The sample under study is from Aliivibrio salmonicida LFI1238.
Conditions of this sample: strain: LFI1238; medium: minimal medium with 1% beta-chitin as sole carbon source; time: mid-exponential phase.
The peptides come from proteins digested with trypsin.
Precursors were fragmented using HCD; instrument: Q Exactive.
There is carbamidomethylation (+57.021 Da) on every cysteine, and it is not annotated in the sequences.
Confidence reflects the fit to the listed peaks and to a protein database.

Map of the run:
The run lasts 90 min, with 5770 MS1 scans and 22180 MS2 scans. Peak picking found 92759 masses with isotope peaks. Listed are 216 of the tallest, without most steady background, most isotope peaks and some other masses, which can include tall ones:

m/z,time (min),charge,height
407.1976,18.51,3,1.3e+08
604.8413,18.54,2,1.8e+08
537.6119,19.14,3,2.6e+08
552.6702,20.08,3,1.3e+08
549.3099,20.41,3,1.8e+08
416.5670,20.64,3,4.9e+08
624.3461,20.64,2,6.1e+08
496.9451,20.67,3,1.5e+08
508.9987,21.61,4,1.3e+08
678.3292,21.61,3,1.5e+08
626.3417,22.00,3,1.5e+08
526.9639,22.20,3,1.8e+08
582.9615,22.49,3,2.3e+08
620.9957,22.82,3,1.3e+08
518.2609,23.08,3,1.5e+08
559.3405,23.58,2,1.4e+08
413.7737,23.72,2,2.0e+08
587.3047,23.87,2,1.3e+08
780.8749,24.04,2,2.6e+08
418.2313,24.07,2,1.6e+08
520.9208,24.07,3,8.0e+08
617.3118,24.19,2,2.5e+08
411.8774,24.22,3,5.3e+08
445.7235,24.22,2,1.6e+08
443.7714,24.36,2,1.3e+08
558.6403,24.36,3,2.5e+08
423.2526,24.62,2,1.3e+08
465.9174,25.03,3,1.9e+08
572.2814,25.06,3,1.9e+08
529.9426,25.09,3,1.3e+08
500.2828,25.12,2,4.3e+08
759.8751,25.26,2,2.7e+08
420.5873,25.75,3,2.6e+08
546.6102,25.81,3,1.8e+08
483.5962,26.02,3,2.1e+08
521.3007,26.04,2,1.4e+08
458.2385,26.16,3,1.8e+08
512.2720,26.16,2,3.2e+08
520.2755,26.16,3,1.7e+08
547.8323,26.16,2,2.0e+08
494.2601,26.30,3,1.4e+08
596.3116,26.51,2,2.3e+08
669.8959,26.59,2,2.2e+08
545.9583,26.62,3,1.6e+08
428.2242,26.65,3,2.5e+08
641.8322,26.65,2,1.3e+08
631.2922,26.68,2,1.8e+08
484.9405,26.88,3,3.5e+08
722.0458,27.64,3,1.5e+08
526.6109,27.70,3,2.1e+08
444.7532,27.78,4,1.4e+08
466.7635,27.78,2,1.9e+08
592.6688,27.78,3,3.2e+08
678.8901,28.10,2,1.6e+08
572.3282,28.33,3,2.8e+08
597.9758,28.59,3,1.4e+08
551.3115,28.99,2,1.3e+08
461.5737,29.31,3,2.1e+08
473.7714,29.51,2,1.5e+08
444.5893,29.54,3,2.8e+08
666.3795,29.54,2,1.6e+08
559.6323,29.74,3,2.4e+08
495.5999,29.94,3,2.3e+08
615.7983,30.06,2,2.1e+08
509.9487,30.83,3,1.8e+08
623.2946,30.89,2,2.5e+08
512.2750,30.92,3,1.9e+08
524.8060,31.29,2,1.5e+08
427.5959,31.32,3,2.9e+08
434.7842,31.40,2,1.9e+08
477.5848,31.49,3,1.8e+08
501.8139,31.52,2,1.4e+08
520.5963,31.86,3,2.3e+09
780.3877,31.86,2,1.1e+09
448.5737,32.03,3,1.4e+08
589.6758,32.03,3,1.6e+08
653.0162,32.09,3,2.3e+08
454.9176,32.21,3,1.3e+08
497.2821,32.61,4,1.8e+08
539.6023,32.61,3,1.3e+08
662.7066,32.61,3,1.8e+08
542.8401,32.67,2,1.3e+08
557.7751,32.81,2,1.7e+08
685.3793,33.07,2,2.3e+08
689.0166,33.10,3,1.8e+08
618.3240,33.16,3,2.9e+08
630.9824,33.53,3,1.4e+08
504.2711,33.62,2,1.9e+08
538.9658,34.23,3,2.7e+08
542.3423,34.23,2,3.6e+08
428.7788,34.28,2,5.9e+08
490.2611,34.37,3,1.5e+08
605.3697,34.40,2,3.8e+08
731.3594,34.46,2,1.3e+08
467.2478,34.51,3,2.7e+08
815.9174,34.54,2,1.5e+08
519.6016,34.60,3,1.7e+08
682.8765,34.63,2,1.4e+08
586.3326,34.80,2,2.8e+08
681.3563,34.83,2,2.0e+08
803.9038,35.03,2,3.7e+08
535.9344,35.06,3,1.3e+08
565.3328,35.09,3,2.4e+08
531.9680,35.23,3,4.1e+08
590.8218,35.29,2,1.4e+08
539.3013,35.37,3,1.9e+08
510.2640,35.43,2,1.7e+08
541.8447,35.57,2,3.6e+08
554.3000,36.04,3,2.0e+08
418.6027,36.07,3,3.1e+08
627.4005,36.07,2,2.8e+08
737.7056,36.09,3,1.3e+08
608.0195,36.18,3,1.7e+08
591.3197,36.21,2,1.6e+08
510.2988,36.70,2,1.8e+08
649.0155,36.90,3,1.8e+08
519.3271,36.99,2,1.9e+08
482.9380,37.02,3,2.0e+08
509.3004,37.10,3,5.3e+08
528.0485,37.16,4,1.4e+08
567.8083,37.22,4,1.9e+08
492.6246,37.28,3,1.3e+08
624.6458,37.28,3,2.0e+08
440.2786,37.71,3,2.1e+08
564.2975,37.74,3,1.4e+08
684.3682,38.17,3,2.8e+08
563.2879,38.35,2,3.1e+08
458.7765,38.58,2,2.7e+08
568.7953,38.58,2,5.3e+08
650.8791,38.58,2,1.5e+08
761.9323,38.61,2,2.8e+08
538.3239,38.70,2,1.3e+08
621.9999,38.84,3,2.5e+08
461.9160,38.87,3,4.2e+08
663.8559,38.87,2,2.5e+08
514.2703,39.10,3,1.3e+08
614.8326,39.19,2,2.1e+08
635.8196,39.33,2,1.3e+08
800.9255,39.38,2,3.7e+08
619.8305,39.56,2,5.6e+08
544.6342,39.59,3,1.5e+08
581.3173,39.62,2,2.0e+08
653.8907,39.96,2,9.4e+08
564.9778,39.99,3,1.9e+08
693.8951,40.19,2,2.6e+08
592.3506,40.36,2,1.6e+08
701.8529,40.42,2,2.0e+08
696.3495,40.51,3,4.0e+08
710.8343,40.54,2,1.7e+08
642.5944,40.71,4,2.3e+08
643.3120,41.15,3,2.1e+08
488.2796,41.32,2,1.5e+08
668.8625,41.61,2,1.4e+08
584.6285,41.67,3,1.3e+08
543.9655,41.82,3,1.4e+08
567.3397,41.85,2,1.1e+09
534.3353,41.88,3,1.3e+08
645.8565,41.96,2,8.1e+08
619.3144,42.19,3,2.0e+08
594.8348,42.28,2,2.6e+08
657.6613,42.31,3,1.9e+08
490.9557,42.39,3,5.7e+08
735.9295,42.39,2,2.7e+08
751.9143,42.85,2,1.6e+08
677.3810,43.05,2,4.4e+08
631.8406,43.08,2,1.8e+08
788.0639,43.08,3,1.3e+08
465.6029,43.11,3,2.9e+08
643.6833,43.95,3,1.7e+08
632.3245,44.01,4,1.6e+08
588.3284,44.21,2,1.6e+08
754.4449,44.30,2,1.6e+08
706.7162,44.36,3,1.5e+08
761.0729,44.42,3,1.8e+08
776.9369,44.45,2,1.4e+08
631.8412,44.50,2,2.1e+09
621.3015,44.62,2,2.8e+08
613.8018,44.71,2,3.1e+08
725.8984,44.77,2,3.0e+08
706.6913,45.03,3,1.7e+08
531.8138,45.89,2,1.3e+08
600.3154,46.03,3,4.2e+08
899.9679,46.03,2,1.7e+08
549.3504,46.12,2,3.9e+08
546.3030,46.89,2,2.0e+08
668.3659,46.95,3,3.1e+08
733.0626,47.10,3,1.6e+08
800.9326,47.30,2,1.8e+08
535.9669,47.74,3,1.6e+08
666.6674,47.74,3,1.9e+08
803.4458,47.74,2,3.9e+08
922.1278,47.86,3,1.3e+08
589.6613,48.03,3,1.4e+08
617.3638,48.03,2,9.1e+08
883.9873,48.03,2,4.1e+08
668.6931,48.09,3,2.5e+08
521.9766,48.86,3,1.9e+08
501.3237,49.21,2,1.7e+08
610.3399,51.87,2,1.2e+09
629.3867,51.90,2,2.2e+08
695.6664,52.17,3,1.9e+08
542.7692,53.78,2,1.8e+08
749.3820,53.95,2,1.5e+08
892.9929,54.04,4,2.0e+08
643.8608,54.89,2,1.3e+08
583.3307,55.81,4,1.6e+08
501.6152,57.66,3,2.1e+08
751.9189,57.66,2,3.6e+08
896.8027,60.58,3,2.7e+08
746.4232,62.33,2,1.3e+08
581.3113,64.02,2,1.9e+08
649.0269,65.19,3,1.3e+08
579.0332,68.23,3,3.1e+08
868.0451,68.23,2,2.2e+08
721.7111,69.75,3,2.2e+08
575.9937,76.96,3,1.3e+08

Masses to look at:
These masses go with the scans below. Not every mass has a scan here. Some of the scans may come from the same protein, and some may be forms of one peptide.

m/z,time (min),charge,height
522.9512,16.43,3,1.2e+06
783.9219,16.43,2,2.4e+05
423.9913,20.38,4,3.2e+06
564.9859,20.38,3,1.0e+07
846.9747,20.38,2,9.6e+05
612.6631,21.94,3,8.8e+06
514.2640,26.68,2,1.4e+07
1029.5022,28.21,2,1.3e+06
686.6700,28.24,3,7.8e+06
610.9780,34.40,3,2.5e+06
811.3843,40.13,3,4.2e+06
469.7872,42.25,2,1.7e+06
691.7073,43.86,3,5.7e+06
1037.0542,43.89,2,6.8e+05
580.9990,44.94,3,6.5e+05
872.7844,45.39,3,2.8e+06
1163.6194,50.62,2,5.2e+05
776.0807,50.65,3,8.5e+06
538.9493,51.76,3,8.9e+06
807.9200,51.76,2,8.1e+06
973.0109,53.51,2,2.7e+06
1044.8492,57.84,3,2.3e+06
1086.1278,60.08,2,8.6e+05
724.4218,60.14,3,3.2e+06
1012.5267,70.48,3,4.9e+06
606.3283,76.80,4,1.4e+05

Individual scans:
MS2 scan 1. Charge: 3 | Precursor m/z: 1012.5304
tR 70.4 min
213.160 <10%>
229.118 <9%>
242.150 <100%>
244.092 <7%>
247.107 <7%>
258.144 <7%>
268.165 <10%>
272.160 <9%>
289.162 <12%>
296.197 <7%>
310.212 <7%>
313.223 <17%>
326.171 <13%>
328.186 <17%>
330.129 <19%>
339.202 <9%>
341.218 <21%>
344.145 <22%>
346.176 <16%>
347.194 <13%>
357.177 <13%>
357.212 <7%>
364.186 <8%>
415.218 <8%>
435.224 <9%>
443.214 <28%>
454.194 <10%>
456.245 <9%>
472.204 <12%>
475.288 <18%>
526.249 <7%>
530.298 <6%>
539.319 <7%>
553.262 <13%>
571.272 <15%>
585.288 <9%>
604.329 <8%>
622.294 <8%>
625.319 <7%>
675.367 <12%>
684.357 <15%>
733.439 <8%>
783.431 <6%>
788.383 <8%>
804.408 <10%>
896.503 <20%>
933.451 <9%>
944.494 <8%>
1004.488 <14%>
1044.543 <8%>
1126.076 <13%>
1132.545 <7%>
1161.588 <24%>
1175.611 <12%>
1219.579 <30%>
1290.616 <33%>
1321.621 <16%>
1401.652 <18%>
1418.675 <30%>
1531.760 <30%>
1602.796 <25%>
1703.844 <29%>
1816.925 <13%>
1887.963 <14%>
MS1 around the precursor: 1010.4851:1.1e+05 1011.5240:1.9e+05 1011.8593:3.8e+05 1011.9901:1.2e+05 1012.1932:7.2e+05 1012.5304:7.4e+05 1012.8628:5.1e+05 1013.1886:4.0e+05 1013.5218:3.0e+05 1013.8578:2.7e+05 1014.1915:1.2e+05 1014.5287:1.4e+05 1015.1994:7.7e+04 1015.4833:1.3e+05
Annotated peaks: [(347.19, "y3"), (475.29, "y4"), (604.33, "y5"), (675.37, "y6"), (804.41, "y7"), (933.45, "y8"), (1004.49, "y9"), (1132.55, "y10"), (1219.58, "y11"), (1290.62, "y12"), (1418.68, "y13"), (1531.76, "y14"), (1602.80, "y15"), (1703.84, "y16"), (1816.93, "y17"), (1887.96, "y18"), (944.49, "y18++"), (1044.54, "y20++"), (1126.08, "y21++"), (1175.61, "y22++"), (242.15, "b3"), (341.22, "b4"), (456.25, "b5"), (571.27, "b6"), (684.36, "b7"), (783.43, "b8"), (258.14, "y2-H2O"), (1401.65, "y13-NH3"), (553.26, "b6-H2O"), (313.22, "a4"), (213.16, "internal LV"), (229.12, "internal DI"), (272.16, "internal TVA"), (328.19, "internal LVD"), (330.13, "internal VDD"), (344.15, "internal DDI"), (346.18, "internal VYT-H2O"), (357.21, "internal ALTA"), (364.19, "internal VYT"), (435.22, "internal YTVA"), (443.21, "internal LVDD")]
Peptide call: GALVDDIVYTVALTAIQASQAEEAEKAEK picked at isotope +2 (99%)
Source protein: Phosphate acetyltransferase (pta, B6EI60)

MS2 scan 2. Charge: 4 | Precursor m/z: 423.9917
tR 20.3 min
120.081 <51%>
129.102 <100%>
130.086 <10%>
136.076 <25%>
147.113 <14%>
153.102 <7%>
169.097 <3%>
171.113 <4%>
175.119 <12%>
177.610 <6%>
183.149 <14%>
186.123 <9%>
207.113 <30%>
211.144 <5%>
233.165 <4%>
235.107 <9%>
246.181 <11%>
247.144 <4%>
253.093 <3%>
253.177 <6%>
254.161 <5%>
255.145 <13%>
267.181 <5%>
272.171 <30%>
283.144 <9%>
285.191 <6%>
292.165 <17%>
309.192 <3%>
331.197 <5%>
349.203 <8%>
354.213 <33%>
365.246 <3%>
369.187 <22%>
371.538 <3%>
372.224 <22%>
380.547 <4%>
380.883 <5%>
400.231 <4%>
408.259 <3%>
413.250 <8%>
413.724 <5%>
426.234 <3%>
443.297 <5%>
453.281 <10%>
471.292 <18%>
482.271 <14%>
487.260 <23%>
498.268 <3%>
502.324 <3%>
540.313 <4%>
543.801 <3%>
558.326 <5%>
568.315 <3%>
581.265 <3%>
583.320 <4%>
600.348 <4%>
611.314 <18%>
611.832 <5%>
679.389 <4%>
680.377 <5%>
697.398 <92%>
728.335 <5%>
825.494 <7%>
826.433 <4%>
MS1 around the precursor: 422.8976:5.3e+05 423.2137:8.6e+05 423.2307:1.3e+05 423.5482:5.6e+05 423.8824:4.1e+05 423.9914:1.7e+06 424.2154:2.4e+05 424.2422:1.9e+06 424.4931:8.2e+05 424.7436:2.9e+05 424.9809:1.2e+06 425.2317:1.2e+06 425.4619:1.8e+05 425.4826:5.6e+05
Annotated peaks: [(175.12, "y1"), (272.17, "y2"), (400.23, "y3"), (487.26, "y4"), (600.35, "y5"), (697.40, "y6"), (349.20, "y6++"), (825.49, "y7"), (413.25, "y7++"), (568.32, "y9++"), (611.83, "y10++"), (186.12, "b2"), (285.19, "b3"), (372.22, "b4"), (471.29, "b5"), (558.33, "b6"), (255.15, "y2-NH3"), (583.32, "y5-NH3"), (292.17, "y5-NH3++"), (679.39, "y6-H2O"), (680.38, "y6-NH3"), (169.10, "b2-NH3"), (267.18, "b3-H2O"), (354.21, "b4-H2O"), (177.61, "b4-H2O++"), (453.28, "b5-H2O"), (540.31, "b6-H2O"), (443.30, "a5"), (183.15, "internal PI-CO"), (207.11, "internal SF-CO"), (211.14, "internal PI"), (235.11, "internal SF"), (426.23, "internal PISQ"), (120.08, "immonium F"), (136.08, "immonium Y")]
Peptide call: KGVSVSFYKPISQPR (99%)
Source protein: Phosphate acetyltransferase (pta, B6EI60)
Probable second peptide in the scan: RPDLEIFAEKHDVK, 4+, precursor 424.98. Ions: y1 147.11, y2 246.18, b2 254.16, b3 369.19, b4 482.27, y4 498.27, b5 611.31

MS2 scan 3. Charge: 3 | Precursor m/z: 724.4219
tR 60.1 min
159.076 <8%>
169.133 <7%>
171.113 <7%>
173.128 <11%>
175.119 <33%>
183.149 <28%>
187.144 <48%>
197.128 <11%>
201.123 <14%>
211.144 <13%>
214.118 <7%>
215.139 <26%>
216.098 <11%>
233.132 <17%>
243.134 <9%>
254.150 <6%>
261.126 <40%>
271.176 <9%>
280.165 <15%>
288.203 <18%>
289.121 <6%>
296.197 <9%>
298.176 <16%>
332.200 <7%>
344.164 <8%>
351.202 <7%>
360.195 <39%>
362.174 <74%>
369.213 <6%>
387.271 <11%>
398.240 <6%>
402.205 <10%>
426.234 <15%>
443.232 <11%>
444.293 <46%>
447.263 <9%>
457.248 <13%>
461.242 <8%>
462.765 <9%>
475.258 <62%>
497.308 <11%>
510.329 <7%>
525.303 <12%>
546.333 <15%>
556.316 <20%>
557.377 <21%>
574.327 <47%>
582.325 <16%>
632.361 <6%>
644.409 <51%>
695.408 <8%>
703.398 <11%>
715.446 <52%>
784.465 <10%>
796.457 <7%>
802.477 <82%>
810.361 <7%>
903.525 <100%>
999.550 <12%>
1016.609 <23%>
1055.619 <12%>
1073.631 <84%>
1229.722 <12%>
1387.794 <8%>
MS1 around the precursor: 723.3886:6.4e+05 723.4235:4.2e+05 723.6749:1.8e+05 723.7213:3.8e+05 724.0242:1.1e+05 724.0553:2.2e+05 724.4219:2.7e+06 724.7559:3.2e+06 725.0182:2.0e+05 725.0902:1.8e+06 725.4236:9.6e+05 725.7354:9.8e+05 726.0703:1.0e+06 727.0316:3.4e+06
Annotated peaks: [(175.12, "y1"), (288.20, "y2"), (387.27, "y3"), (444.29, "y4"), (557.38, "y5"), (644.41, "y6"), (715.45, "y7"), (802.48, "y8"), (903.53, "y9"), (1016.61, "y10"), (1073.63, "y11"), (1229.72, "y13"), (1387.79, "y15"), (215.14, "b2"), (362.17, "b3"), (475.26, "b4"), (574.33, "b5"), (784.47, "b7"), (999.55, "b10"), (271.18, "y2-NH3"), (1055.62, "y11-H2O"), (197.13, "b2-H2O"), (298.18, "b3-CH4SO"), (344.16, "b3-H2O"), (457.25, "b4-H2O"), (510.33, "b5-CH4SO"), (556.32, "b5-H2O"), (187.14, "a2"), (447.26, "a4"), (546.33, "a5"), (159.08, "internal SA"), (171.11, "internal GL"), (173.13, "internal IS-CO"), (183.15, "internal PI-CO"), (201.12, "internal IS"), (211.14, "internal PI"), (214.12, "internal GVG"), (216.10, "internal SAG"), (233.13, "internal IM[Oxidation]-CO"), (261.13, "internal IM[Oxidation]"), (360.20, "internal M[Oxidation]LV"), (369.21, "internal PISA"), (426.23, "internal PISAG"), (525.30, "internal PISAGV")]
Peptide call: TIM[Oxidation]LVPISAGVGLTSASLGVLR (99%)
Source protein: Phosphate acetyltransferase (pta, B6EI60)

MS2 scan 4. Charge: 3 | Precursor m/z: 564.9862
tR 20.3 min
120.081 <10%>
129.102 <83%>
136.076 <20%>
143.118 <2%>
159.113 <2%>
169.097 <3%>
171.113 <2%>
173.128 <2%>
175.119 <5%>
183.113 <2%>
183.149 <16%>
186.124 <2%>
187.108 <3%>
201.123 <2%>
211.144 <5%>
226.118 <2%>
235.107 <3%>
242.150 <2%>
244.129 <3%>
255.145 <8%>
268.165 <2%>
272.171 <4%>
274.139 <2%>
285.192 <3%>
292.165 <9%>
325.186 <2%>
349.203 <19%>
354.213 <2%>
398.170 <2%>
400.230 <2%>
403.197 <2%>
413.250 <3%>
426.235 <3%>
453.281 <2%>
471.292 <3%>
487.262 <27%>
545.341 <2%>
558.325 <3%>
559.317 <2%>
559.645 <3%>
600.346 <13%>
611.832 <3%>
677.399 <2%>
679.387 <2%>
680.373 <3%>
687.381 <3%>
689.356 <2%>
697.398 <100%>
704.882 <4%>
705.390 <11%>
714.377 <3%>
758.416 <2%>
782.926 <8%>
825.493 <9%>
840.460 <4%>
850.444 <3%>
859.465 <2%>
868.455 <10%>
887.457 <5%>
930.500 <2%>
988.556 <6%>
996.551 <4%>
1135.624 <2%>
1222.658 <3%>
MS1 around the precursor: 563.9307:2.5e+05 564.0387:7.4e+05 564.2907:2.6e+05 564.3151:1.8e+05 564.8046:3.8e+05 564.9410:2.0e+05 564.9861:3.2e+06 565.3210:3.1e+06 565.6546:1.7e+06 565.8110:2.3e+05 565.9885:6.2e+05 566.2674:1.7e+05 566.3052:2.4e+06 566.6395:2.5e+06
The same neutral mass as scan 2, in a different charge state and at about the same time. The peaks in common include that scan's y3, y4, y5, y6, y6++, y7, y7++ and y10++.
Annotated peaks: [(175.12, "y1"), (272.17, "y2"), (400.23, "y3"), (487.26, "y4"), (600.35, "y5"), (697.40, "y6"), (349.20, "y6++"), (825.49, "y7"), (413.25, "y7++"), (988.56, "y8"), (1135.62, "y9"), (1222.66, "y10"), (611.83, "y10++"), (704.88, "y12++"), (782.93, "y14++"), (186.12, "b2"), (285.19, "b3"), (471.29, "b5"), (558.33, "b6"), (705.39, "b7"), (868.46, "b8"), (996.55, "b9"), (255.15, "y2-NH3"), (292.17, "y5-NH3++"), (679.39, "y6-H2O"), (680.37, "y6-NH3"), (169.10, "b2-NH3"), (268.17, "b3-NH3"), (354.21, "b4-H2O"), (453.28, "b5-H2O"), (687.38, "b7-H2O"), (850.44, "b8-H2O"), (677.40, "a7"), (840.46, "a8"), (159.11, "internal VS-CO"), (173.13, "internal IS-CO"), (183.11, "internal IS-H2O"), (183.15, "internal PI-CO"), (187.11, "internal VS"), (201.12, "internal IS"), (211.14, "internal PI"), (226.12, "internal QP"), (235.11, "internal SF"), (244.13, "internal GVS"), (274.14, "internal SVS"), (398.17, "internal SFY"), (426.24, "internal PISQ"), (120.08, "immonium F"), (136.08, "immonium Y")]
Peptide call: KGVSVSFYKPISQPR (99%)
Source protein: Phosphate acetyltransferase (pta, B6EI60)

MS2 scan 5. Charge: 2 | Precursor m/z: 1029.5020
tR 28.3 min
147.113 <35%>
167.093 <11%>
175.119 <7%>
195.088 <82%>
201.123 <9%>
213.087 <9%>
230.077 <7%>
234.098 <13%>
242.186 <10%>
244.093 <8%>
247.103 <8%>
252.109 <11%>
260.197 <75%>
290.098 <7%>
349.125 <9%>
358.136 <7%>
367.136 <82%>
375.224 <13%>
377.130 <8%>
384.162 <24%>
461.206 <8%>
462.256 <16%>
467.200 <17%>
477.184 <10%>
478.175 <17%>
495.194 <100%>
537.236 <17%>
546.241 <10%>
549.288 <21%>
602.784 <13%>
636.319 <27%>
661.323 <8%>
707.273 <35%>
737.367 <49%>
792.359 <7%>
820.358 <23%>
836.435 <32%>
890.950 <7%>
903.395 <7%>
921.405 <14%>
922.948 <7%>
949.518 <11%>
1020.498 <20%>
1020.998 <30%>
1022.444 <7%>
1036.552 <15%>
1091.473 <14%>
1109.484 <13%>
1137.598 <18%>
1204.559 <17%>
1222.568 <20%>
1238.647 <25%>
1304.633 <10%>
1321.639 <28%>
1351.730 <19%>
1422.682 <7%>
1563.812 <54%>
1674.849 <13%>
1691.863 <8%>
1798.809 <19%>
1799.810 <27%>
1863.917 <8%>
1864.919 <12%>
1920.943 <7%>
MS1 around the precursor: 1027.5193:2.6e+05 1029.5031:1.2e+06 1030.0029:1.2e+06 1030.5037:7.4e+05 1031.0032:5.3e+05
Annotated peaks: [(147.11, "y1"), (260.20, "y2"), (375.22, "y3"), (462.26, "y4"), (549.29, "y5"), (636.32, "y6"), (737.37, "y7"), (836.44, "y8"), (949.52, "y9"), (1036.55, "y10"), (1137.60, "y11"), (1238.65, "y12"), (1351.73, "y13"), (1563.81, "y15"), (1691.86, "y16"), (1863.92, "y18"), (1920.94, "y19"), (195.09, "b2"), (252.11, "b3"), (367.14, "b4"), (495.19, "b5"), (707.27, "b7"), (820.36, "b8"), (921.41, "b9"), (1022.44, "b10"), (1109.48, "b11"), (1222.57, "b12"), (1321.64, "b13"), (661.32, "b13++"), (1422.68, "b14"), (1798.81, "b18"), (242.19, "y2-H2O"), (1674.85, "y16-NH3"), (234.10, "b3-H2O"), (349.13, "b4-H2O"), (477.18, "b5-H2O"), (903.40, "b9-H2O"), (1091.47, "b11-H2O"), (546.24, "b11-H2O++"), (1204.56, "b12-H2O"), (602.78, "b12-H2O++"), (167.09, "a2"), (467.20, "a5"), (792.36, "a8"), (1020.50, "precursor-H2O++"), (1021.00, "precursor-NH3++"), (201.12, "internal SI"), (213.09, "internal PD"), (230.08, "internal GGD"), (244.09, "internal DQ"), (290.10, "internal SSD"), (358.14, "internal GGDQ"), (377.13, "internal SSSD"), (1799.81, "b18 M+1"), (1864.92, "y18 M+1")]
Peptide call: HGGDQPDLTTSIVTSSSDIK (99%)
Source protein: Phosphate acetyltransferase (pta, B6EI60)

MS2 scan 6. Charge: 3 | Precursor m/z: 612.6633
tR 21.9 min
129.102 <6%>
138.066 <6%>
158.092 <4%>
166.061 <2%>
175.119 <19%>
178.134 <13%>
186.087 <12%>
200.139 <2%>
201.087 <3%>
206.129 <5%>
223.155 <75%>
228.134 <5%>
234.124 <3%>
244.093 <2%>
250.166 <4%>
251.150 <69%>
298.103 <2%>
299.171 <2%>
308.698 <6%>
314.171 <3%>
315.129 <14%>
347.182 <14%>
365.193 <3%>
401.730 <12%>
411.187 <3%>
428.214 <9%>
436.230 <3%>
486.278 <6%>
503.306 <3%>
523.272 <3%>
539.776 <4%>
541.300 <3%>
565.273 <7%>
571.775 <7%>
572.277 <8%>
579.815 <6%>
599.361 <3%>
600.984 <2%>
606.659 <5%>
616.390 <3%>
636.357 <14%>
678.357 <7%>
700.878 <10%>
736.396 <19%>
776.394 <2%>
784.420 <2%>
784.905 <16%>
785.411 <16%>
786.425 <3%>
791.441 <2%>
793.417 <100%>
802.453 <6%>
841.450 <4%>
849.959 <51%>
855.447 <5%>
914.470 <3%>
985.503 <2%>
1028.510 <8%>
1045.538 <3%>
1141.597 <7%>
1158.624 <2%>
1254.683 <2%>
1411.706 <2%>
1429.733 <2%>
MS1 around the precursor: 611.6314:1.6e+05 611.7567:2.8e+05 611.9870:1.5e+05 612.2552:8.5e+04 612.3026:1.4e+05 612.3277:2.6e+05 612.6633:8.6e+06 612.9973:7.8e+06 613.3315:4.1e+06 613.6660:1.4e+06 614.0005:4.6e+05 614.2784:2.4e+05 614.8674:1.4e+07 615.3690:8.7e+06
Annotated peaks: [(175.12, "y1"), (503.31, "y4"), (616.39, "y5"), (308.70, "y5++"), (802.45, "y7"), (401.73, "y7++"), (1045.54, "y9"), (523.27, "y9++"), (1158.62, "y10"), (579.82, "y10++"), (636.36, "y11++"), (700.88, "y12++"), (736.40, "y13++"), (793.42, "y14++"), (849.96, "y15++"), (251.15, "b2"), (365.19, "b3"), (436.23, "b4"), (565.27, "b5"), (678.36, "b6"), (791.44, "b7"), (158.09, "y1-NH3"), (486.28, "y4-NH3"), (599.36, "y5-NH3"), (914.47, "y8-NH3"), (1028.51, "y9-NH3"), (1141.60, "y10-NH3"), (1254.68, "y11-NH3"), (784.91, "y14-NH3++"), (841.45, "y15-NH3++"), (347.18, "b3-H2O"), (223.16, "a2"), (606.66, "precursor-H2O+++"), (186.09, "internal NA"), (200.14, "internal LN-CO"), (201.09, "internal AE"), (228.13, "internal LN"), (244.09, "internal NE"), (299.17, "internal LNA"), (314.17, "internal AEI"), (315.13, "internal NAE"), (428.21, "internal LNAE"), (785.41, "y14-NH3++ M+1")]
Peptide call: HLNAEIINEGEIATRR (99%)
Source protein: Phosphate acetyltransferase (pta, B6EI60)

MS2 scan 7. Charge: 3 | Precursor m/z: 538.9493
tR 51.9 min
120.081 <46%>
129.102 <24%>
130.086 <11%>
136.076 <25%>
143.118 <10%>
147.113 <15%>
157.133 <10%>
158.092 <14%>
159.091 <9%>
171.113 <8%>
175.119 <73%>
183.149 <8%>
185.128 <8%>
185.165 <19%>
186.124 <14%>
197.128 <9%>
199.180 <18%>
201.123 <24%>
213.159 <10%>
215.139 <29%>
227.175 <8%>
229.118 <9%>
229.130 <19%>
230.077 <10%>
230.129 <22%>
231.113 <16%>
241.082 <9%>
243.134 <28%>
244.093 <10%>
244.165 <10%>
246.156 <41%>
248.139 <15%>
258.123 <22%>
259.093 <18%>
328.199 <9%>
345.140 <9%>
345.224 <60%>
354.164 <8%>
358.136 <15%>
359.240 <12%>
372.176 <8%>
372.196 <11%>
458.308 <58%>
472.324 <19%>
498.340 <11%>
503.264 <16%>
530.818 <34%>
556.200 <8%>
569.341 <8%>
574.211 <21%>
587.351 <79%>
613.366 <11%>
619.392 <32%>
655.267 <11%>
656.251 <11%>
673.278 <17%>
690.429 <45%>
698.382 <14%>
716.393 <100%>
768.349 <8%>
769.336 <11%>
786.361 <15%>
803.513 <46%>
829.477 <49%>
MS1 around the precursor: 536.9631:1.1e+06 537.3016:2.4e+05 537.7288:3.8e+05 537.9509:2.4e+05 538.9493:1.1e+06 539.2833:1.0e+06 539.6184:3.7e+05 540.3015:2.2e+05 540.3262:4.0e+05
Annotated peaks: [(175.12, "y1"), (246.16, "y2"), (345.22, "y3"), (458.31, "y4"), (587.35, "y5"), (716.39, "y6"), (829.48, "y7"), (230.08, "b2"), (358.14, "b3"), (574.21, "b5"), (673.28, "b6"), (786.36, "b7"), (158.09, "y1-NH3"), (229.13, "y2-NH3"), (328.20, "y3-NH3"), (569.34, "y5-H2O"), (698.38, "y6-H2O"), (556.20, "b5-H2O"), (655.27, "b6-H2O"), (656.25, "b6-NH3"), (768.35, "b7-H2O"), (769.34, "b7-NH3"), (143.12, "internal VA-CO"), (171.11, "internal VA"), (185.17, "internal VL-CO"), (199.18, "internal LL-CO"), (213.16, "internal VL"), (215.14, "internal LE-CO"), (227.18, "internal LL"), (241.08, "internal EE-H2O"), (243.13, "internal LE"), (244.09, "internal DQ"), (259.09, "internal EE"), (345.14, "internal DQT"), (354.16, "internal LEE-H2O"), (372.18, "internal LEE")]
Peptide call: NDQTDVLLEEIVAR (99%)
Source protein: Phosphate acetyltransferase (pta, B6EI60)
Probable second peptide in the scan: QFLAFLALR, 2+, precursor 539.83. Ions: y3 359.24, y4 472.32, y5 619.39, y6 690.43, y7 803.51

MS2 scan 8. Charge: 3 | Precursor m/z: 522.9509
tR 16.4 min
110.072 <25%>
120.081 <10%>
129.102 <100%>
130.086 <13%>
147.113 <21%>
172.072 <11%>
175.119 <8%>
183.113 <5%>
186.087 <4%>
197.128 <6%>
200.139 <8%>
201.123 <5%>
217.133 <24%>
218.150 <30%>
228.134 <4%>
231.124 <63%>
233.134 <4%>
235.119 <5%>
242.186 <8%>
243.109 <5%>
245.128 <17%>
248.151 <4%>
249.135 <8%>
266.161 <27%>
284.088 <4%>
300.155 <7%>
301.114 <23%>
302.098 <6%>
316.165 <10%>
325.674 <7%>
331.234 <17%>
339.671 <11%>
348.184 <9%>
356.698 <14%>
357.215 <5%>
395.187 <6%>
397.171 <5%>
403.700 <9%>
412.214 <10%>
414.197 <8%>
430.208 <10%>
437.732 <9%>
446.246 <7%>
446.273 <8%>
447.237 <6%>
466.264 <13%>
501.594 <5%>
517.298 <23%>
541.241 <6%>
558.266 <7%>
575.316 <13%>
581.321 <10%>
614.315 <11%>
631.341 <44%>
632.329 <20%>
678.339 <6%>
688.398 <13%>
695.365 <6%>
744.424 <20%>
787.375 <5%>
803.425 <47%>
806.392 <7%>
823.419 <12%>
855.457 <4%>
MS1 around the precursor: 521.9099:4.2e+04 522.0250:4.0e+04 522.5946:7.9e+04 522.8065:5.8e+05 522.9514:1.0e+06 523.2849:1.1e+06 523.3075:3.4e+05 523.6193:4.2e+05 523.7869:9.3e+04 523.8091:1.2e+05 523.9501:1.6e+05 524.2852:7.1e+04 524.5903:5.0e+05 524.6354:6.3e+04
Annotated peaks: [(147.11, "y1"), (218.15, "y2"), (331.23, "y3"), (517.30, "y5"), (631.34, "y6"), (744.42, "y7"), (266.16, "b2"), (581.32, "b5"), (695.37, "b6"), (348.18, "b6++"), (823.42, "b7"), (412.21, "b7++"), (129.10, "y1-H2O"), (130.09, "y1-NH3"), (200.14, "y2-H2O"), (201.12, "y2-NH3"), (614.32, "y6-NH3"), (855.46, "y8-NH3"), (248.15, "b2-H2O"), (249.14, "b2-NH3"), (678.34, "b6-NH3"), (339.67, "b6-NH3++"), (806.39, "b7-NH3"), (403.70, "b7-NH3++"), (300.16, "internal GEI"), (301.11, "internal NGE"), (316.17, "internal PFA"), (414.20, "internal LNGE"), (430.21, "internal PFAN"), (558.27, "internal PFANQ"), (110.07, "immonium H"), (120.08, "immonium F")]
Peptide call: KHPFANQLNGEIAK (99%)
Source protein: Phosphate acetyltransferase (pta, B6EI60)

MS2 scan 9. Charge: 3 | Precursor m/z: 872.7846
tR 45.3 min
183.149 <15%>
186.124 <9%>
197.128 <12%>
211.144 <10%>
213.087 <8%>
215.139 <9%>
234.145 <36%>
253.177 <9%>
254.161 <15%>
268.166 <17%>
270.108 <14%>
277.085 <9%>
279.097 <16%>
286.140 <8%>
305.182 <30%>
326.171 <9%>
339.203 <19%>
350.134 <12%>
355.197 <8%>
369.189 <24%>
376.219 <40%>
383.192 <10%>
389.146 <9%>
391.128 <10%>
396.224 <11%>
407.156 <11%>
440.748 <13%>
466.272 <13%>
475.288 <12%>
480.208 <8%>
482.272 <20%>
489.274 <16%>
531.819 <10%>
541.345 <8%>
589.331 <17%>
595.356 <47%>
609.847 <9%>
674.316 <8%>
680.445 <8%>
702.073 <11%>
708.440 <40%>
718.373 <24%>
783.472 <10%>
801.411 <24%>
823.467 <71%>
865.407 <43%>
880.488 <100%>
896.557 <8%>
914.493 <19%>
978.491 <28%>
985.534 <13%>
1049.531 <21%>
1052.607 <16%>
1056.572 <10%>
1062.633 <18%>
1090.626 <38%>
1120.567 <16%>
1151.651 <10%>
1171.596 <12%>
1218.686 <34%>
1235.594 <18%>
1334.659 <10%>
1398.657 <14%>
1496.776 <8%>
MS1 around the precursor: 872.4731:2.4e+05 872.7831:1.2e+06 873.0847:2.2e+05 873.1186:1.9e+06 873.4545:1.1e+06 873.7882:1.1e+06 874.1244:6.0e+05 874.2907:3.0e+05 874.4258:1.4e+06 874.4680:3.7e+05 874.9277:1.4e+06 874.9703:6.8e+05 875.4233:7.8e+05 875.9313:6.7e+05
Annotated peaks: [(234.15, "y2"), (305.18, "y3"), (376.22, "y4"), (475.29, "y5"), (589.33, "y6"), (718.37, "y7"), (865.41, "y8"), (978.49, "y9"), (1049.53, "y10"), (1120.57, "y11"), (1235.59, "y12"), (1398.66, "y13"), (254.16, "b2"), (369.19, "b3"), (482.27, "b4"), (595.36, "b5"), (708.44, "b6"), (823.47, "b7"), (880.49, "b8"), (440.75, "b8++"), (489.27, "b9++"), (1090.63, "b10"), (1218.69, "b11"), (609.85, "b11++"), (1496.78, "b13"), (801.41, "y8-CH4SO"), (914.49, "y9-CH4SO"), (985.53, "y10-CH4SO"), (1056.57, "y11-CH4SO"), (1171.60, "y12-CH4SO"), (1334.66, "y13-CH4SO"), (680.45, "a6"), (1062.63, "a10"), (183.15, "internal PL-CO"), (211.14, "internal PL"), (213.09, "internal PD"), (268.17, "internal GPL"), (270.11, "internal DGP"), (277.09, "internal M[Oxidation]E"), (279.10, "internal YD"), (286.14, "internal IDG"), (326.17, "internal PDL"), (339.20, "internal PLQ"), (350.13, "internal YDA"), (383.19, "internal IDGP"), (391.13, "internal M[Oxidation]EN"), (396.22, "internal GPLQ"), (407.16, "internal QYD")]
Peptide call: RPDLIIDGPLQYDAAIM[Oxidation]ENVAASK (99%)
Source protein: Phosphate acetyltransferase (pta, B6EI60)

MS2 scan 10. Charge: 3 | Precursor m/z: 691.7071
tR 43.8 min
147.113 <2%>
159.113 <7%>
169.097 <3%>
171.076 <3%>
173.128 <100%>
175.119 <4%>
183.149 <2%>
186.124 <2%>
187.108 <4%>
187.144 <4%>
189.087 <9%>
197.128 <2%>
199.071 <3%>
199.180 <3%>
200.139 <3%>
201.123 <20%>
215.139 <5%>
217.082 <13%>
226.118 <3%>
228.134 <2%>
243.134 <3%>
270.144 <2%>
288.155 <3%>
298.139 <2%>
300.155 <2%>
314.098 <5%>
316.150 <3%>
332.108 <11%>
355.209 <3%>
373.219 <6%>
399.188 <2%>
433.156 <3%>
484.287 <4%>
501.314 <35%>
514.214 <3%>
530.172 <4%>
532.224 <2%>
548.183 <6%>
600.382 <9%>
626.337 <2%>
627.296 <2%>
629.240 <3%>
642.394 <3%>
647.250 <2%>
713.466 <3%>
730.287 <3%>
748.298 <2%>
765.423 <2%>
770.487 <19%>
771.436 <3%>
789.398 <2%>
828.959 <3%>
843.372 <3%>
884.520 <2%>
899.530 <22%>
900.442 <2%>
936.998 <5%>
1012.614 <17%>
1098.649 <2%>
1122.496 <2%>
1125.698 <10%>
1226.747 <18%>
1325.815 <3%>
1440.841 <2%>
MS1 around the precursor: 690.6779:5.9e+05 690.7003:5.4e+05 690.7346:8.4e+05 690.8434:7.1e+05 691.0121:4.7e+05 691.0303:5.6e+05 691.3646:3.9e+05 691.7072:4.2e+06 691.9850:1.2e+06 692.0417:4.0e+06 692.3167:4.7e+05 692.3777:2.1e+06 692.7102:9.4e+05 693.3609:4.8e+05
Annotated peaks: [(147.11, "y1"), (501.31, "y4"), (600.38, "y5"), (713.47, "y6"), (770.49, "y7"), (899.53, "y8"), (1012.61, "y9"), (1125.70, "y10"), (1226.75, "y11"), (1325.82, "y12"), (1440.84, "y13"), (828.96, "y15++"), (937.00, "y17++"), (201.12, "b2"), (288.16, "b3"), (532.22, "b5"), (748.30, "b7"), (484.29, "y4-NH3"), (270.14, "b3-H2O"), (399.19, "b4-H2O"), (514.21, "b5-H2O"), (730.29, "b7-H2O"), (173.13, "a2"), (187.14, "internal TL-CO"), (189.09, "internal SE-CO"), (197.13, "internal VP"), (199.07, "internal SE-H2O"), (215.14, "internal TL"), (217.08, "internal SE"), (243.13, "internal IE"), (298.14, "internal TDV-H2O"), (300.16, "internal IEG"), (314.10, "internal SED-H2O"), (316.15, "internal TDV"), (332.11, "internal SED"), (355.21, "internal PTR"), (433.16, "internal SEDT")]
Peptide call: SISEDTDVTLIEGLVPTRK (99%)
Source protein: Phosphate acetyltransferase (pta, B6EI60)

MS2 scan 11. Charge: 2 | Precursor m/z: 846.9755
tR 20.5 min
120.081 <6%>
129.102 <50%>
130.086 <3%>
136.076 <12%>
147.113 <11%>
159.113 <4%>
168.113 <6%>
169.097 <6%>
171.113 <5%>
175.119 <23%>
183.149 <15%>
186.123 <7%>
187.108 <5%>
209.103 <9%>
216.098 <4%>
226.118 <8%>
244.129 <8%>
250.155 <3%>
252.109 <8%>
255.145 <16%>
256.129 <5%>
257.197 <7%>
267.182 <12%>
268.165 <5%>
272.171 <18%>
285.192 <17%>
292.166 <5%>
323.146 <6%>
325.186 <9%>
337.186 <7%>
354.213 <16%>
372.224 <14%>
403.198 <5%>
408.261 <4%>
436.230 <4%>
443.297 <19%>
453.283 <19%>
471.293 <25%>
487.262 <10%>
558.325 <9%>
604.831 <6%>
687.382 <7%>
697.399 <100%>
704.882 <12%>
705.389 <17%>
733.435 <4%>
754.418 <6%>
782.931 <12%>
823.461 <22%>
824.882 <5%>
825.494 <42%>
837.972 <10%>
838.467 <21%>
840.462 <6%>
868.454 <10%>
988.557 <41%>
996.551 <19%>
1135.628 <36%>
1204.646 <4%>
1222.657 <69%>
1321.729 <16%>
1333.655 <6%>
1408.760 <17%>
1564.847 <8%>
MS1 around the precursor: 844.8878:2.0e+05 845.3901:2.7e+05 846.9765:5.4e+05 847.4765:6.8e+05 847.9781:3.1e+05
Same neutral mass as scan 4, at another charge and at about the same time. Recurring here: that scan's y4, y6, y7, y8, y9, y10, y12++ and y14++.
Annotated peaks: [(175.12, "y1"), (272.17, "y2"), (487.26, "y4"), (697.40, "y6"), (825.49, "y7"), (988.56, "y8"), (1135.63, "y9"), (1222.66, "y10"), (1321.73, "y11"), (1408.76, "y12"), (704.88, "y12++"), (754.42, "y13++"), (1564.85, "y14"), (782.93, "y14++"), (186.12, "b2"), (285.19, "b3"), (372.22, "b4"), (471.29, "b5"), (558.33, "b6"), (705.39, "b7"), (868.45, "b8"), (996.55, "b9"), (255.15, "y2-NH3"), (1204.65, "y10-H2O"), (168.11, "b2-H2O"), (169.10, "b2-NH3"), (267.18, "b3-H2O"), (268.17, "b3-NH3"), (354.21, "b4-H2O"), (453.28, "b5-H2O"), (687.38, "b7-H2O"), (257.20, "a3"), (443.30, "a5"), (840.46, "a8"), (837.97, "precursor-H2O++"), (838.47, "precursor-NH3++"), (159.11, "internal VS-CO"), (187.11, "internal VS"), (216.10, "internal SQ"), (226.12, "internal QP"), (244.13, "internal GVS"), (292.17, "internal YK"), (120.08, "immonium F"), (136.08, "immonium Y")]
Peptide call: KGVSVSFYKPISQPR (99%)
Source protein: Phosphate acetyltransferase (pta, B6EI60)

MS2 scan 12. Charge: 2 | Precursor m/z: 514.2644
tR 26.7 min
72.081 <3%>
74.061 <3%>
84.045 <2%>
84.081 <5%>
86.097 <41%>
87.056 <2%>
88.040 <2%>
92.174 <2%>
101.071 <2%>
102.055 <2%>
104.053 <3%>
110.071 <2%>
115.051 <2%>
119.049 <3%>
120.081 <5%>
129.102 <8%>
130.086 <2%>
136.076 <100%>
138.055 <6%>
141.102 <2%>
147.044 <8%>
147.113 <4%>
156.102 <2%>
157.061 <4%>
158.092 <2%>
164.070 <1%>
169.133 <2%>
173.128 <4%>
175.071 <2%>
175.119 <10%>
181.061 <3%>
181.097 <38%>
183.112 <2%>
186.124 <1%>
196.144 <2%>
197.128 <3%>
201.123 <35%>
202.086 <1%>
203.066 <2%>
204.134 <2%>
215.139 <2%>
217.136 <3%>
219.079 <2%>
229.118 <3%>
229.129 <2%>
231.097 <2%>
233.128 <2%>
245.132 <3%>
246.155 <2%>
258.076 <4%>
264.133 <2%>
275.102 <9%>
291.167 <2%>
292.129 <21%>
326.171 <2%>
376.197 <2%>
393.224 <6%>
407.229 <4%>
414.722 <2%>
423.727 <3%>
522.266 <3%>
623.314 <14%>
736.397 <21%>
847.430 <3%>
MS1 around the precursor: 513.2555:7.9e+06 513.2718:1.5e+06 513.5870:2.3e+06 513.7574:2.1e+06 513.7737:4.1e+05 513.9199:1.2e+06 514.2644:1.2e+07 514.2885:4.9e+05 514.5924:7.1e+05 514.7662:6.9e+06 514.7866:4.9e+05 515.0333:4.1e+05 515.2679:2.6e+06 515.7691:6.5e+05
Annotated peaks: [(175.12, "y1"), (246.16, "y2"), (393.22, "y3"), (522.27, "y4"), (623.31, "y5"), (736.40, "y6"), (292.13, "b2"), (158.09, "y1-NH3"), (229.13, "y2-NH3"), (376.20, "y3-NH3"), (847.43, "y7-NH3"), (423.73, "y7-H2O++"), (275.10, "b2-NH3"), (264.13, "a2"), (197.13, "internal LT-H2O"), (215.14, "internal LT"), (231.10, "internal TE"), (74.06, "immonium T"), (84.05, "immonium E-H2O"), (86.10, "immonium L/I"), (101.07, "immonium Q"), (102.06, "immonium E"), (120.08, "immonium F"), (136.08, "immonium Y")]
Peptide call: YQLTEFAR (99%)
Source protein: Phosphate acetyltransferase (pta, B6EI60)

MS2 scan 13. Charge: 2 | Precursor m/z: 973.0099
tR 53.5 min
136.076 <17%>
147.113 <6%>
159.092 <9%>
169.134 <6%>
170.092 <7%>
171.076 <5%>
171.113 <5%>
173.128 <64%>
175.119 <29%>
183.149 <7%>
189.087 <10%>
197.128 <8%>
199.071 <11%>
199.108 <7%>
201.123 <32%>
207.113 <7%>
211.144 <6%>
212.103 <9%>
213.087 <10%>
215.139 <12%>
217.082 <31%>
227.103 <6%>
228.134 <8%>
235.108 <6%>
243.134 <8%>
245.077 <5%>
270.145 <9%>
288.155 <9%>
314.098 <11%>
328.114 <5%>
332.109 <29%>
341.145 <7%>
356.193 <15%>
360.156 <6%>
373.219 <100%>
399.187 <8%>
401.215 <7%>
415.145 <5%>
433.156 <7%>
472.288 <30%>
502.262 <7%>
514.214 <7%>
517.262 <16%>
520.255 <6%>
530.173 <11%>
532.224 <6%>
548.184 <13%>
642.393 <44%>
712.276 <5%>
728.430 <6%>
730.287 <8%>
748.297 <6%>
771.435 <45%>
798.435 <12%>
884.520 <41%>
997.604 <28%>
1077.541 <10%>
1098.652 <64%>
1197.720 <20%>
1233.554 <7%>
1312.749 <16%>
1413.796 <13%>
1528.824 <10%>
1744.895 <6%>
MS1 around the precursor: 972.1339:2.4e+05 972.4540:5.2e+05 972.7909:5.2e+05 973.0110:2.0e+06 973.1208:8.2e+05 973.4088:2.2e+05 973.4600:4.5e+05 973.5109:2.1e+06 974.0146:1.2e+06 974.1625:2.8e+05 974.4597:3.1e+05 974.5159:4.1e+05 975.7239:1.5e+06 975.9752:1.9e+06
Relative to scan 10, this peptide measures about 128.09 Da lighter. Shared peaks include that scan's b2, b3, b5 and b7. Shifted by that mass: scan 10's y4 to 373.22 (y3 here), y5 to 472.29 (y4 here), y7 to 642.39 (y6 here), y8 to 771.44 (y7 here), y9 to 884.52 (y8 here).
Annotated peaks: [(175.12, "y1"), (373.22, "y3"), (472.29, "y4"), (642.39, "y6"), (771.44, "y7"), (884.52, "y8"), (997.60, "y9"), (1098.65, "y10"), (1197.72, "y11"), (1312.75, "y12"), (1413.80, "y13"), (1528.82, "y14"), (1744.90, "y16"), (201.12, "b2"), (288.16, "b3"), (532.22, "b5"), (748.30, "b7"), (356.19, "y3-NH3"), (270.15, "b3-H2O"), (399.19, "b4-H2O"), (514.21, "b5-H2O"), (730.29, "b7-H2O"), (173.13, "a2"), (169.13, "internal VP-CO"), (171.11, "internal GL"), (189.09, "internal SE-CO"), (197.13, "internal VP"), (199.07, "internal SE-H2O"), (199.11, "internal PT"), (215.14, "internal TL"), (217.08, "internal SE"), (243.13, "internal IE"), (245.08, "internal ED"), (314.10, "internal SED-H2O"), (332.11, "internal SED"), (433.16, "internal SEDT")]
Peptide call: SISEDTDVTLIEGLVPTR (99%)
Source protein: Phosphate acetyltransferase (pta, B6EI60)

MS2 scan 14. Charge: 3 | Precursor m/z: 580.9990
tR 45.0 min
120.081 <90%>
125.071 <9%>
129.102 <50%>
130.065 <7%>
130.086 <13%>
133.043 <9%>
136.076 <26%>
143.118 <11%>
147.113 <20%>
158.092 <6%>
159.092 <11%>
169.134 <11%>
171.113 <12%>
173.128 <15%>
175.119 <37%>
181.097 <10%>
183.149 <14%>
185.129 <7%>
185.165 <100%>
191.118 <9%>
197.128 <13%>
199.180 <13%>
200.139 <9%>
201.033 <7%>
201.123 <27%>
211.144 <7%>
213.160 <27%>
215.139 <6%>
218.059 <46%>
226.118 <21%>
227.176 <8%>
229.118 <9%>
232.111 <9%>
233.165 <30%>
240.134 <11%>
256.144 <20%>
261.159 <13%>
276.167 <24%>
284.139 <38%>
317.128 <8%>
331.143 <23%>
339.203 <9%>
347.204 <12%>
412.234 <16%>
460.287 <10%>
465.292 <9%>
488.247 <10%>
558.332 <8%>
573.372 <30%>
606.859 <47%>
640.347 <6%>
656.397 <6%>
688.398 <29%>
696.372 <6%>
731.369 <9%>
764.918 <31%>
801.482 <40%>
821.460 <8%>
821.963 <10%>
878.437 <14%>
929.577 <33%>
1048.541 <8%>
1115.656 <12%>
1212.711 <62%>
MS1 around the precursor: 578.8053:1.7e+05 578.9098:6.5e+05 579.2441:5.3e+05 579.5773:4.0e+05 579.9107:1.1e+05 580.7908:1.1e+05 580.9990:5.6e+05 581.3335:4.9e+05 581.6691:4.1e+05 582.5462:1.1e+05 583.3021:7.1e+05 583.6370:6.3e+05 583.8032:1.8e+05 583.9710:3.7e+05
Annotated peaks: [(175.12, "y1"), (276.17, "y2"), (347.20, "y3"), (460.29, "y4"), (573.37, "y5"), (688.40, "y6"), (801.48, "y7"), (929.58, "y8"), (465.29, "y8++"), (1115.66, "y9"), (558.33, "y9++"), (1212.71, "y10"), (606.86, "y10++"), (656.40, "y11++"), (764.92, "y13++"), (821.46, "y14++"), (213.16, "b2"), (158.09, "y1-NH3"), (185.17, "a2"), (143.12, "internal LG-CO"), (169.13, "internal VP-CO"), (171.11, "internal LG"), (185.13, "internal IA"), (197.13, "internal VP"), (199.18, "internal LI-CO"), (201.12, "internal ID-CO"), (218.06, "internal GC"), (227.18, "internal LI"), (229.12, "internal ID"), (256.14, "internal PW-CO"), (284.14, "internal PW"), (317.13, "internal GCV"), (331.14, "internal LGC"), (412.23, "internal PWK"), (640.35, "internal PWKID"), (133.04, "immonium C(cam)"), (159.09, "immonium W"), (821.96, "y14++ M+1")]
Peptide call: VLGCVPWKIDLIATR (99%)
Source protein: Phosphate acetyltransferase (pta, B6EI60)

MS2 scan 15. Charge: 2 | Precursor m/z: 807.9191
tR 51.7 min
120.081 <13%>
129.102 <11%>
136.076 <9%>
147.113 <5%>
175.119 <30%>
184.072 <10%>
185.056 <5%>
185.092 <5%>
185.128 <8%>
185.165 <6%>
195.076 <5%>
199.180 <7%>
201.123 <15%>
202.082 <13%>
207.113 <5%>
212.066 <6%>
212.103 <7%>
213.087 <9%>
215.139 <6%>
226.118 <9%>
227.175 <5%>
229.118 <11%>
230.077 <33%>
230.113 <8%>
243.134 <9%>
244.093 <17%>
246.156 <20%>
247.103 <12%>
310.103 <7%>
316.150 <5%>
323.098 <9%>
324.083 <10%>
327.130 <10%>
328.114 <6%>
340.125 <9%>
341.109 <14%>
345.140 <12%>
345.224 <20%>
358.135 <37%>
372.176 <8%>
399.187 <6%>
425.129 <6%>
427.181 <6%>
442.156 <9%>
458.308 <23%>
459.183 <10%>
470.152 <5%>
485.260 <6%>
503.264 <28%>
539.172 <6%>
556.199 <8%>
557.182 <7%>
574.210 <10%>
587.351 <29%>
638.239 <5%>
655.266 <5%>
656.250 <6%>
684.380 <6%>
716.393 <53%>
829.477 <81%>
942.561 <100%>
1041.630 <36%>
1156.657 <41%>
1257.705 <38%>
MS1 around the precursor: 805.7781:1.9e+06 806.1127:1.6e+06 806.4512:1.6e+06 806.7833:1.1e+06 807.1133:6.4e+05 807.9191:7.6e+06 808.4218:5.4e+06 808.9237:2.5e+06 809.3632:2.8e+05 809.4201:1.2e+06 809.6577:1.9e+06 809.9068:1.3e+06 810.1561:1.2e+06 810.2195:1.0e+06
Same neutral mass as scan 7, in a different charge state and at about the same time. Shared peaks include scan 7's b5, y1, y2, y3, y4, y5, y6 and y7.
Annotated peaks: [(175.12, "y1"), (246.16, "y2"), (345.22, "y3"), (458.31, "y4"), (587.35, "y5"), (716.39, "y6"), (829.48, "y7"), (942.56, "y8"), (1041.63, "y9"), (1156.66, "y10"), (1257.71, "y11"), (230.08, "b2"), (358.14, "b3"), (459.18, "b4"), (574.21, "b5"), (684.38, "y12-H2O++"), (212.07, "b2-H2O"), (340.13, "b3-H2O"), (341.11, "b3-NH3"), (442.16, "b4-NH3"), (556.20, "b5-H2O"), (557.18, "b5-NH3"), (655.27, "b6-H2O"), (656.25, "b6-NH3"), (202.08, "a2"), (199.18, "internal LL-CO"), (212.10, "internal QT-H2O"), (215.14, "internal LE-CO"), (227.18, "internal LL"), (230.11, "internal QT"), (243.13, "internal LE"), (244.09, "internal DQ"), (316.15, "internal TDV"), (327.13, "internal DQT-H2O"), (345.14, "internal DQT"), (372.18, "internal LEE"), (485.26, "internal LLEE")]
Peptide call: NDQTDVLLEEIVAR (99%)
Source protein: Phosphate acetyltransferase (pta, B6EI60)

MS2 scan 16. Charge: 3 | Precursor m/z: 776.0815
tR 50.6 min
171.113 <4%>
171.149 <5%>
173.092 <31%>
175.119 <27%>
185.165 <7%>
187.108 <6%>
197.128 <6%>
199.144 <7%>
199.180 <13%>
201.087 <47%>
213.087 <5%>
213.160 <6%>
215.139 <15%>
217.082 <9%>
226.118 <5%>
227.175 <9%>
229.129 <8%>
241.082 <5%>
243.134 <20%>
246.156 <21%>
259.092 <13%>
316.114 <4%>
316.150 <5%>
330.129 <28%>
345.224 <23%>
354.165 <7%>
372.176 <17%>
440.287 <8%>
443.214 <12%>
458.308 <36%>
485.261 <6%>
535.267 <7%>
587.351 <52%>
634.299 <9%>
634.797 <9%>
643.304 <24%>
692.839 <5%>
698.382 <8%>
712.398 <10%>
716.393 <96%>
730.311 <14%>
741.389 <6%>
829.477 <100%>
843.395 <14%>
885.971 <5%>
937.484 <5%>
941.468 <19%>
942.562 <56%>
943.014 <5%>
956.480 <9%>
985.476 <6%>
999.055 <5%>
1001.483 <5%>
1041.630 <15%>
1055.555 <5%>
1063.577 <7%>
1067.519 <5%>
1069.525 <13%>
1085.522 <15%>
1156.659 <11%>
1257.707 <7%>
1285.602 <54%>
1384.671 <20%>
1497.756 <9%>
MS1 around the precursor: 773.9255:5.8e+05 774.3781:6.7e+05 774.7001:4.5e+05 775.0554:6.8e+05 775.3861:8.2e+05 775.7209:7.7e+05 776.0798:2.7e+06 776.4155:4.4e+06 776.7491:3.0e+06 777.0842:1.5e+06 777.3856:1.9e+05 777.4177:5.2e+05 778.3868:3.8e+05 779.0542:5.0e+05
Against scan 7, the neutral mass is about 711.40 Da heavier. Shared peaks include that scan's y1, y2, y3, y4, y5, y6 and y7. Shifted by that mass: scan 7's b2 to 941.47 (b8 here), b3 to 1069.53 (b9 here), b5 to 1285.60 (b11 here), b6 to 1384.67 (b12 here), b7 to 1497.76 (b13 here).
Annotated peaks: [(175.12, "y1"), (246.16, "y2"), (345.22, "y3"), (458.31, "y4"), (587.35, "y5"), (716.39, "y6"), (829.48, "y7"), (942.56, "y8"), (1041.63, "y9"), (1156.66, "y10"), (1257.71, "y11"), (885.97, "y15++"), (999.06, "y17++"), (1063.58, "y18++"), (201.09, "b2"), (330.13, "b3"), (443.21, "b4"), (712.40, "b6"), (941.47, "b8"), (1069.53, "b9"), (535.27, "b9++"), (1285.60, "b11"), (643.30, "b11++"), (1384.67, "b12"), (692.84, "b12++"), (1497.76, "b13"), (229.13, "y2-NH3"), (698.38, "y6-H2O"), (634.30, "b11-H2O++"), (634.80, "b11-NH3++"), (173.09, "a2"), (171.11, "internal VA"), (185.17, "internal VL-CO"), (199.18, "internal LL-CO"), (213.16, "internal VL"), (215.14, "internal EL-CO"), (217.08, "internal TD"), (227.18, "internal LL"), (241.08, "internal EE-H2O"), (243.13, "internal EL"), (259.09, "internal EE"), (316.15, "internal TDV"), (354.17, "internal EEL-H2O"), (372.18, "internal EEL"), (485.26, "internal EELL")]
Peptide call: AEELLRNDQTDVLLEEIVAR (99%)
Source protein: Phosphate acetyltransferase (pta, B6EI60)

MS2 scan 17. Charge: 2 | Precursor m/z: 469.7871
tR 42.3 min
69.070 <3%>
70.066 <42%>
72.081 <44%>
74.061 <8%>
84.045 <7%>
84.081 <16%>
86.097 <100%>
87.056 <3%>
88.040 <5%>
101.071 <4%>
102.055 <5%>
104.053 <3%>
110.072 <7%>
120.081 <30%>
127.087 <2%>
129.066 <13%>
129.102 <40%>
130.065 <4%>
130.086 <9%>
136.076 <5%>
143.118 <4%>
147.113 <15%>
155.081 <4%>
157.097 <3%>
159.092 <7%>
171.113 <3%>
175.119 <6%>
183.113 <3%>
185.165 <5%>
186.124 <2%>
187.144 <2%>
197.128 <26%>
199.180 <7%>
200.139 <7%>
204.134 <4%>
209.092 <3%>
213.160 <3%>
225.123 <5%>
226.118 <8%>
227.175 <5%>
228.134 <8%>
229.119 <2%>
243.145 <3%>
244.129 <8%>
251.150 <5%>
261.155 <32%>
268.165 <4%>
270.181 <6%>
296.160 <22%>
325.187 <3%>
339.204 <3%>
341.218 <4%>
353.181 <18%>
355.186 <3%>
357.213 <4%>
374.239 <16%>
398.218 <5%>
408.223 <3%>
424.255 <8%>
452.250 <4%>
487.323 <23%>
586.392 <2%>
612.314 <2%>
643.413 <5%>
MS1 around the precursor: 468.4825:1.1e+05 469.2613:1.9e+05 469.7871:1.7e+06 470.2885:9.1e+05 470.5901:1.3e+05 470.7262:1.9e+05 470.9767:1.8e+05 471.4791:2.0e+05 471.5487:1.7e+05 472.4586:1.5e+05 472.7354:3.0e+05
Annotated peaks: [(147.11, "y1"), (261.16, "y2"), (374.24, "y3"), (487.32, "y4"), (586.39, "y5"), (643.41, "y6"), (225.12, "b2"), (296.16, "b3"), (353.18, "b4"), (452.25, "b5"), (129.10, "y1-H2O"), (130.09, "y1-NH3"), (243.15, "y2-H2O"), (244.13, "y2-NH3"), (357.21, "y3-NH3"), (84.05, "a1"), (197.13, "a2"), (268.17, "a3"), (325.19, "a4"), (424.26, "a5"), (129.07, "internal AG"), (157.10, "internal GV"), (185.17, "internal VI-CO"), (199.18, "internal II-CO"), (200.14, "internal IN-CO"), (213.16, "internal VI"), (227.18, "internal II"), (228.13, "internal IN"), (270.18, "internal GVI"), (341.22, "internal IIN"), (72.08, "immonium V"), (84.08, "immonium K-NH3"), (86.10, "immonium L/I"), (87.06, "immonium N"), (101.07, "immonium Q")]
Peptide call: [Gln->pyro-Glu]-QIAGVIINK (99%)
Source protein: Phosphate acetyltransferase (pta, B6EI60)

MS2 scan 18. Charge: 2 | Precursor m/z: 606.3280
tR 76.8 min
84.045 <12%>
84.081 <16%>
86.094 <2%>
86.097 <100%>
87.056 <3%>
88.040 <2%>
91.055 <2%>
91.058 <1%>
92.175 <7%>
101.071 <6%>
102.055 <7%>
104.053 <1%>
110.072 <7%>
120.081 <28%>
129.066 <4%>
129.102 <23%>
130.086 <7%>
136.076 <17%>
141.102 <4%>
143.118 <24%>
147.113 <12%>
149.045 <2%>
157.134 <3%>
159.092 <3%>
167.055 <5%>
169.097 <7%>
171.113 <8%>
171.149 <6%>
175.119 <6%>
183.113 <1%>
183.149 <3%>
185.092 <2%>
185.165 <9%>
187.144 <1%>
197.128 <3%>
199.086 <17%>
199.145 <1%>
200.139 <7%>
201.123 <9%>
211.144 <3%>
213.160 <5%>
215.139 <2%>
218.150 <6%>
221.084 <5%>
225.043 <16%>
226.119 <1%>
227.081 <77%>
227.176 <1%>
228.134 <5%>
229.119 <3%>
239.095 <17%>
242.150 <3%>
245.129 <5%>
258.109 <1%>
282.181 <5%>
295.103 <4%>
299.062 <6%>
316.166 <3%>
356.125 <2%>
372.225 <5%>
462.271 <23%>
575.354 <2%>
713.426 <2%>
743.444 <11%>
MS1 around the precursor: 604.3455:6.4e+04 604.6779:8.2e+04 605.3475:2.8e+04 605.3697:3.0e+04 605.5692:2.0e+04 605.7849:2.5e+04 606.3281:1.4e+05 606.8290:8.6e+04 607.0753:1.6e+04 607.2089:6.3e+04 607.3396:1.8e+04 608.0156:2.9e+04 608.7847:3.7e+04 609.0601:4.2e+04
Annotated peaks: none
Peptide call: no confident match

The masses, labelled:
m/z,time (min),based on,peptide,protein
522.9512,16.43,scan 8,KHPFANQLNGEIAK,pta
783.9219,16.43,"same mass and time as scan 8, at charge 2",KHPFANQLNGEIAK,pta
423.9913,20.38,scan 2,KGVSVSFYKPISQPR,pta
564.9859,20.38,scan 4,KGVSVSFYKPISQPR,pta
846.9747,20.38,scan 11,KGVSVSFYKPISQPR,pta
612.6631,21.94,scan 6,HLNAEIINEGEIATRR,pta
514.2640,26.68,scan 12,YQLTEFAR,pta
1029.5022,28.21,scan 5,HGGDQPDLTTSIVTSSSDIK,pta
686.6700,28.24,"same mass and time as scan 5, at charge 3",HGGDQPDLTTSIVTSSSDIK,pta
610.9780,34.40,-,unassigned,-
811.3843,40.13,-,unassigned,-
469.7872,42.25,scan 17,[Gln->pyro-Glu]-QIAGVIINK,pta
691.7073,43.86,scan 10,SISEDTDVTLIEGLVPTRK,pta
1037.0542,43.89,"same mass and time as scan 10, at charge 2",SISEDTDVTLIEGLVPTRK,pta
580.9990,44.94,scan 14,VLGCVPWKIDLIATR,pta
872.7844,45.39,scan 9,RPDLIIDGPLQYDAAIM[Oxidation]ENVAASK,pta
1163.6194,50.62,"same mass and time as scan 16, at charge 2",AEELLRNDQTDVLLEEIVAR,pta
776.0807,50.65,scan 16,AEELLRNDQTDVLLEEIVAR,pta
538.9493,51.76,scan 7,NDQTDVLLEEIVAR,pta
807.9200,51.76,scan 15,NDQTDVLLEEIVAR,pta
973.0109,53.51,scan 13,SISEDTDVTLIEGLVPTR,pta
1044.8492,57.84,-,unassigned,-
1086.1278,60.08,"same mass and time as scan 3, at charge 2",TIM[Oxidation]LVPISAGVGLTSASLGVLR,pta
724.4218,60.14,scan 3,TIM[Oxidation]LVPISAGVGLTSASLGVLR,pta
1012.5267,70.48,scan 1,GALVDDIVYTVALTAIQASQAEEAEKAEK picked at isotope +2,pta
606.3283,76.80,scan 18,unassigned,-

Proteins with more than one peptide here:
- Scans 1, 2, 3, 4, 5, 6, 7, 8, 9, 10, 11, 12, 13, 14, 15, 16 and 17: 14 peptides of Phosphate acetyltransferase (pta, B6EI60). These scans cover residues 4-25, 30-64, 74-93, 96-127, 165-173, 216-230, 237-252, 393-400, 615-638 and 692-720 of its 723 residues.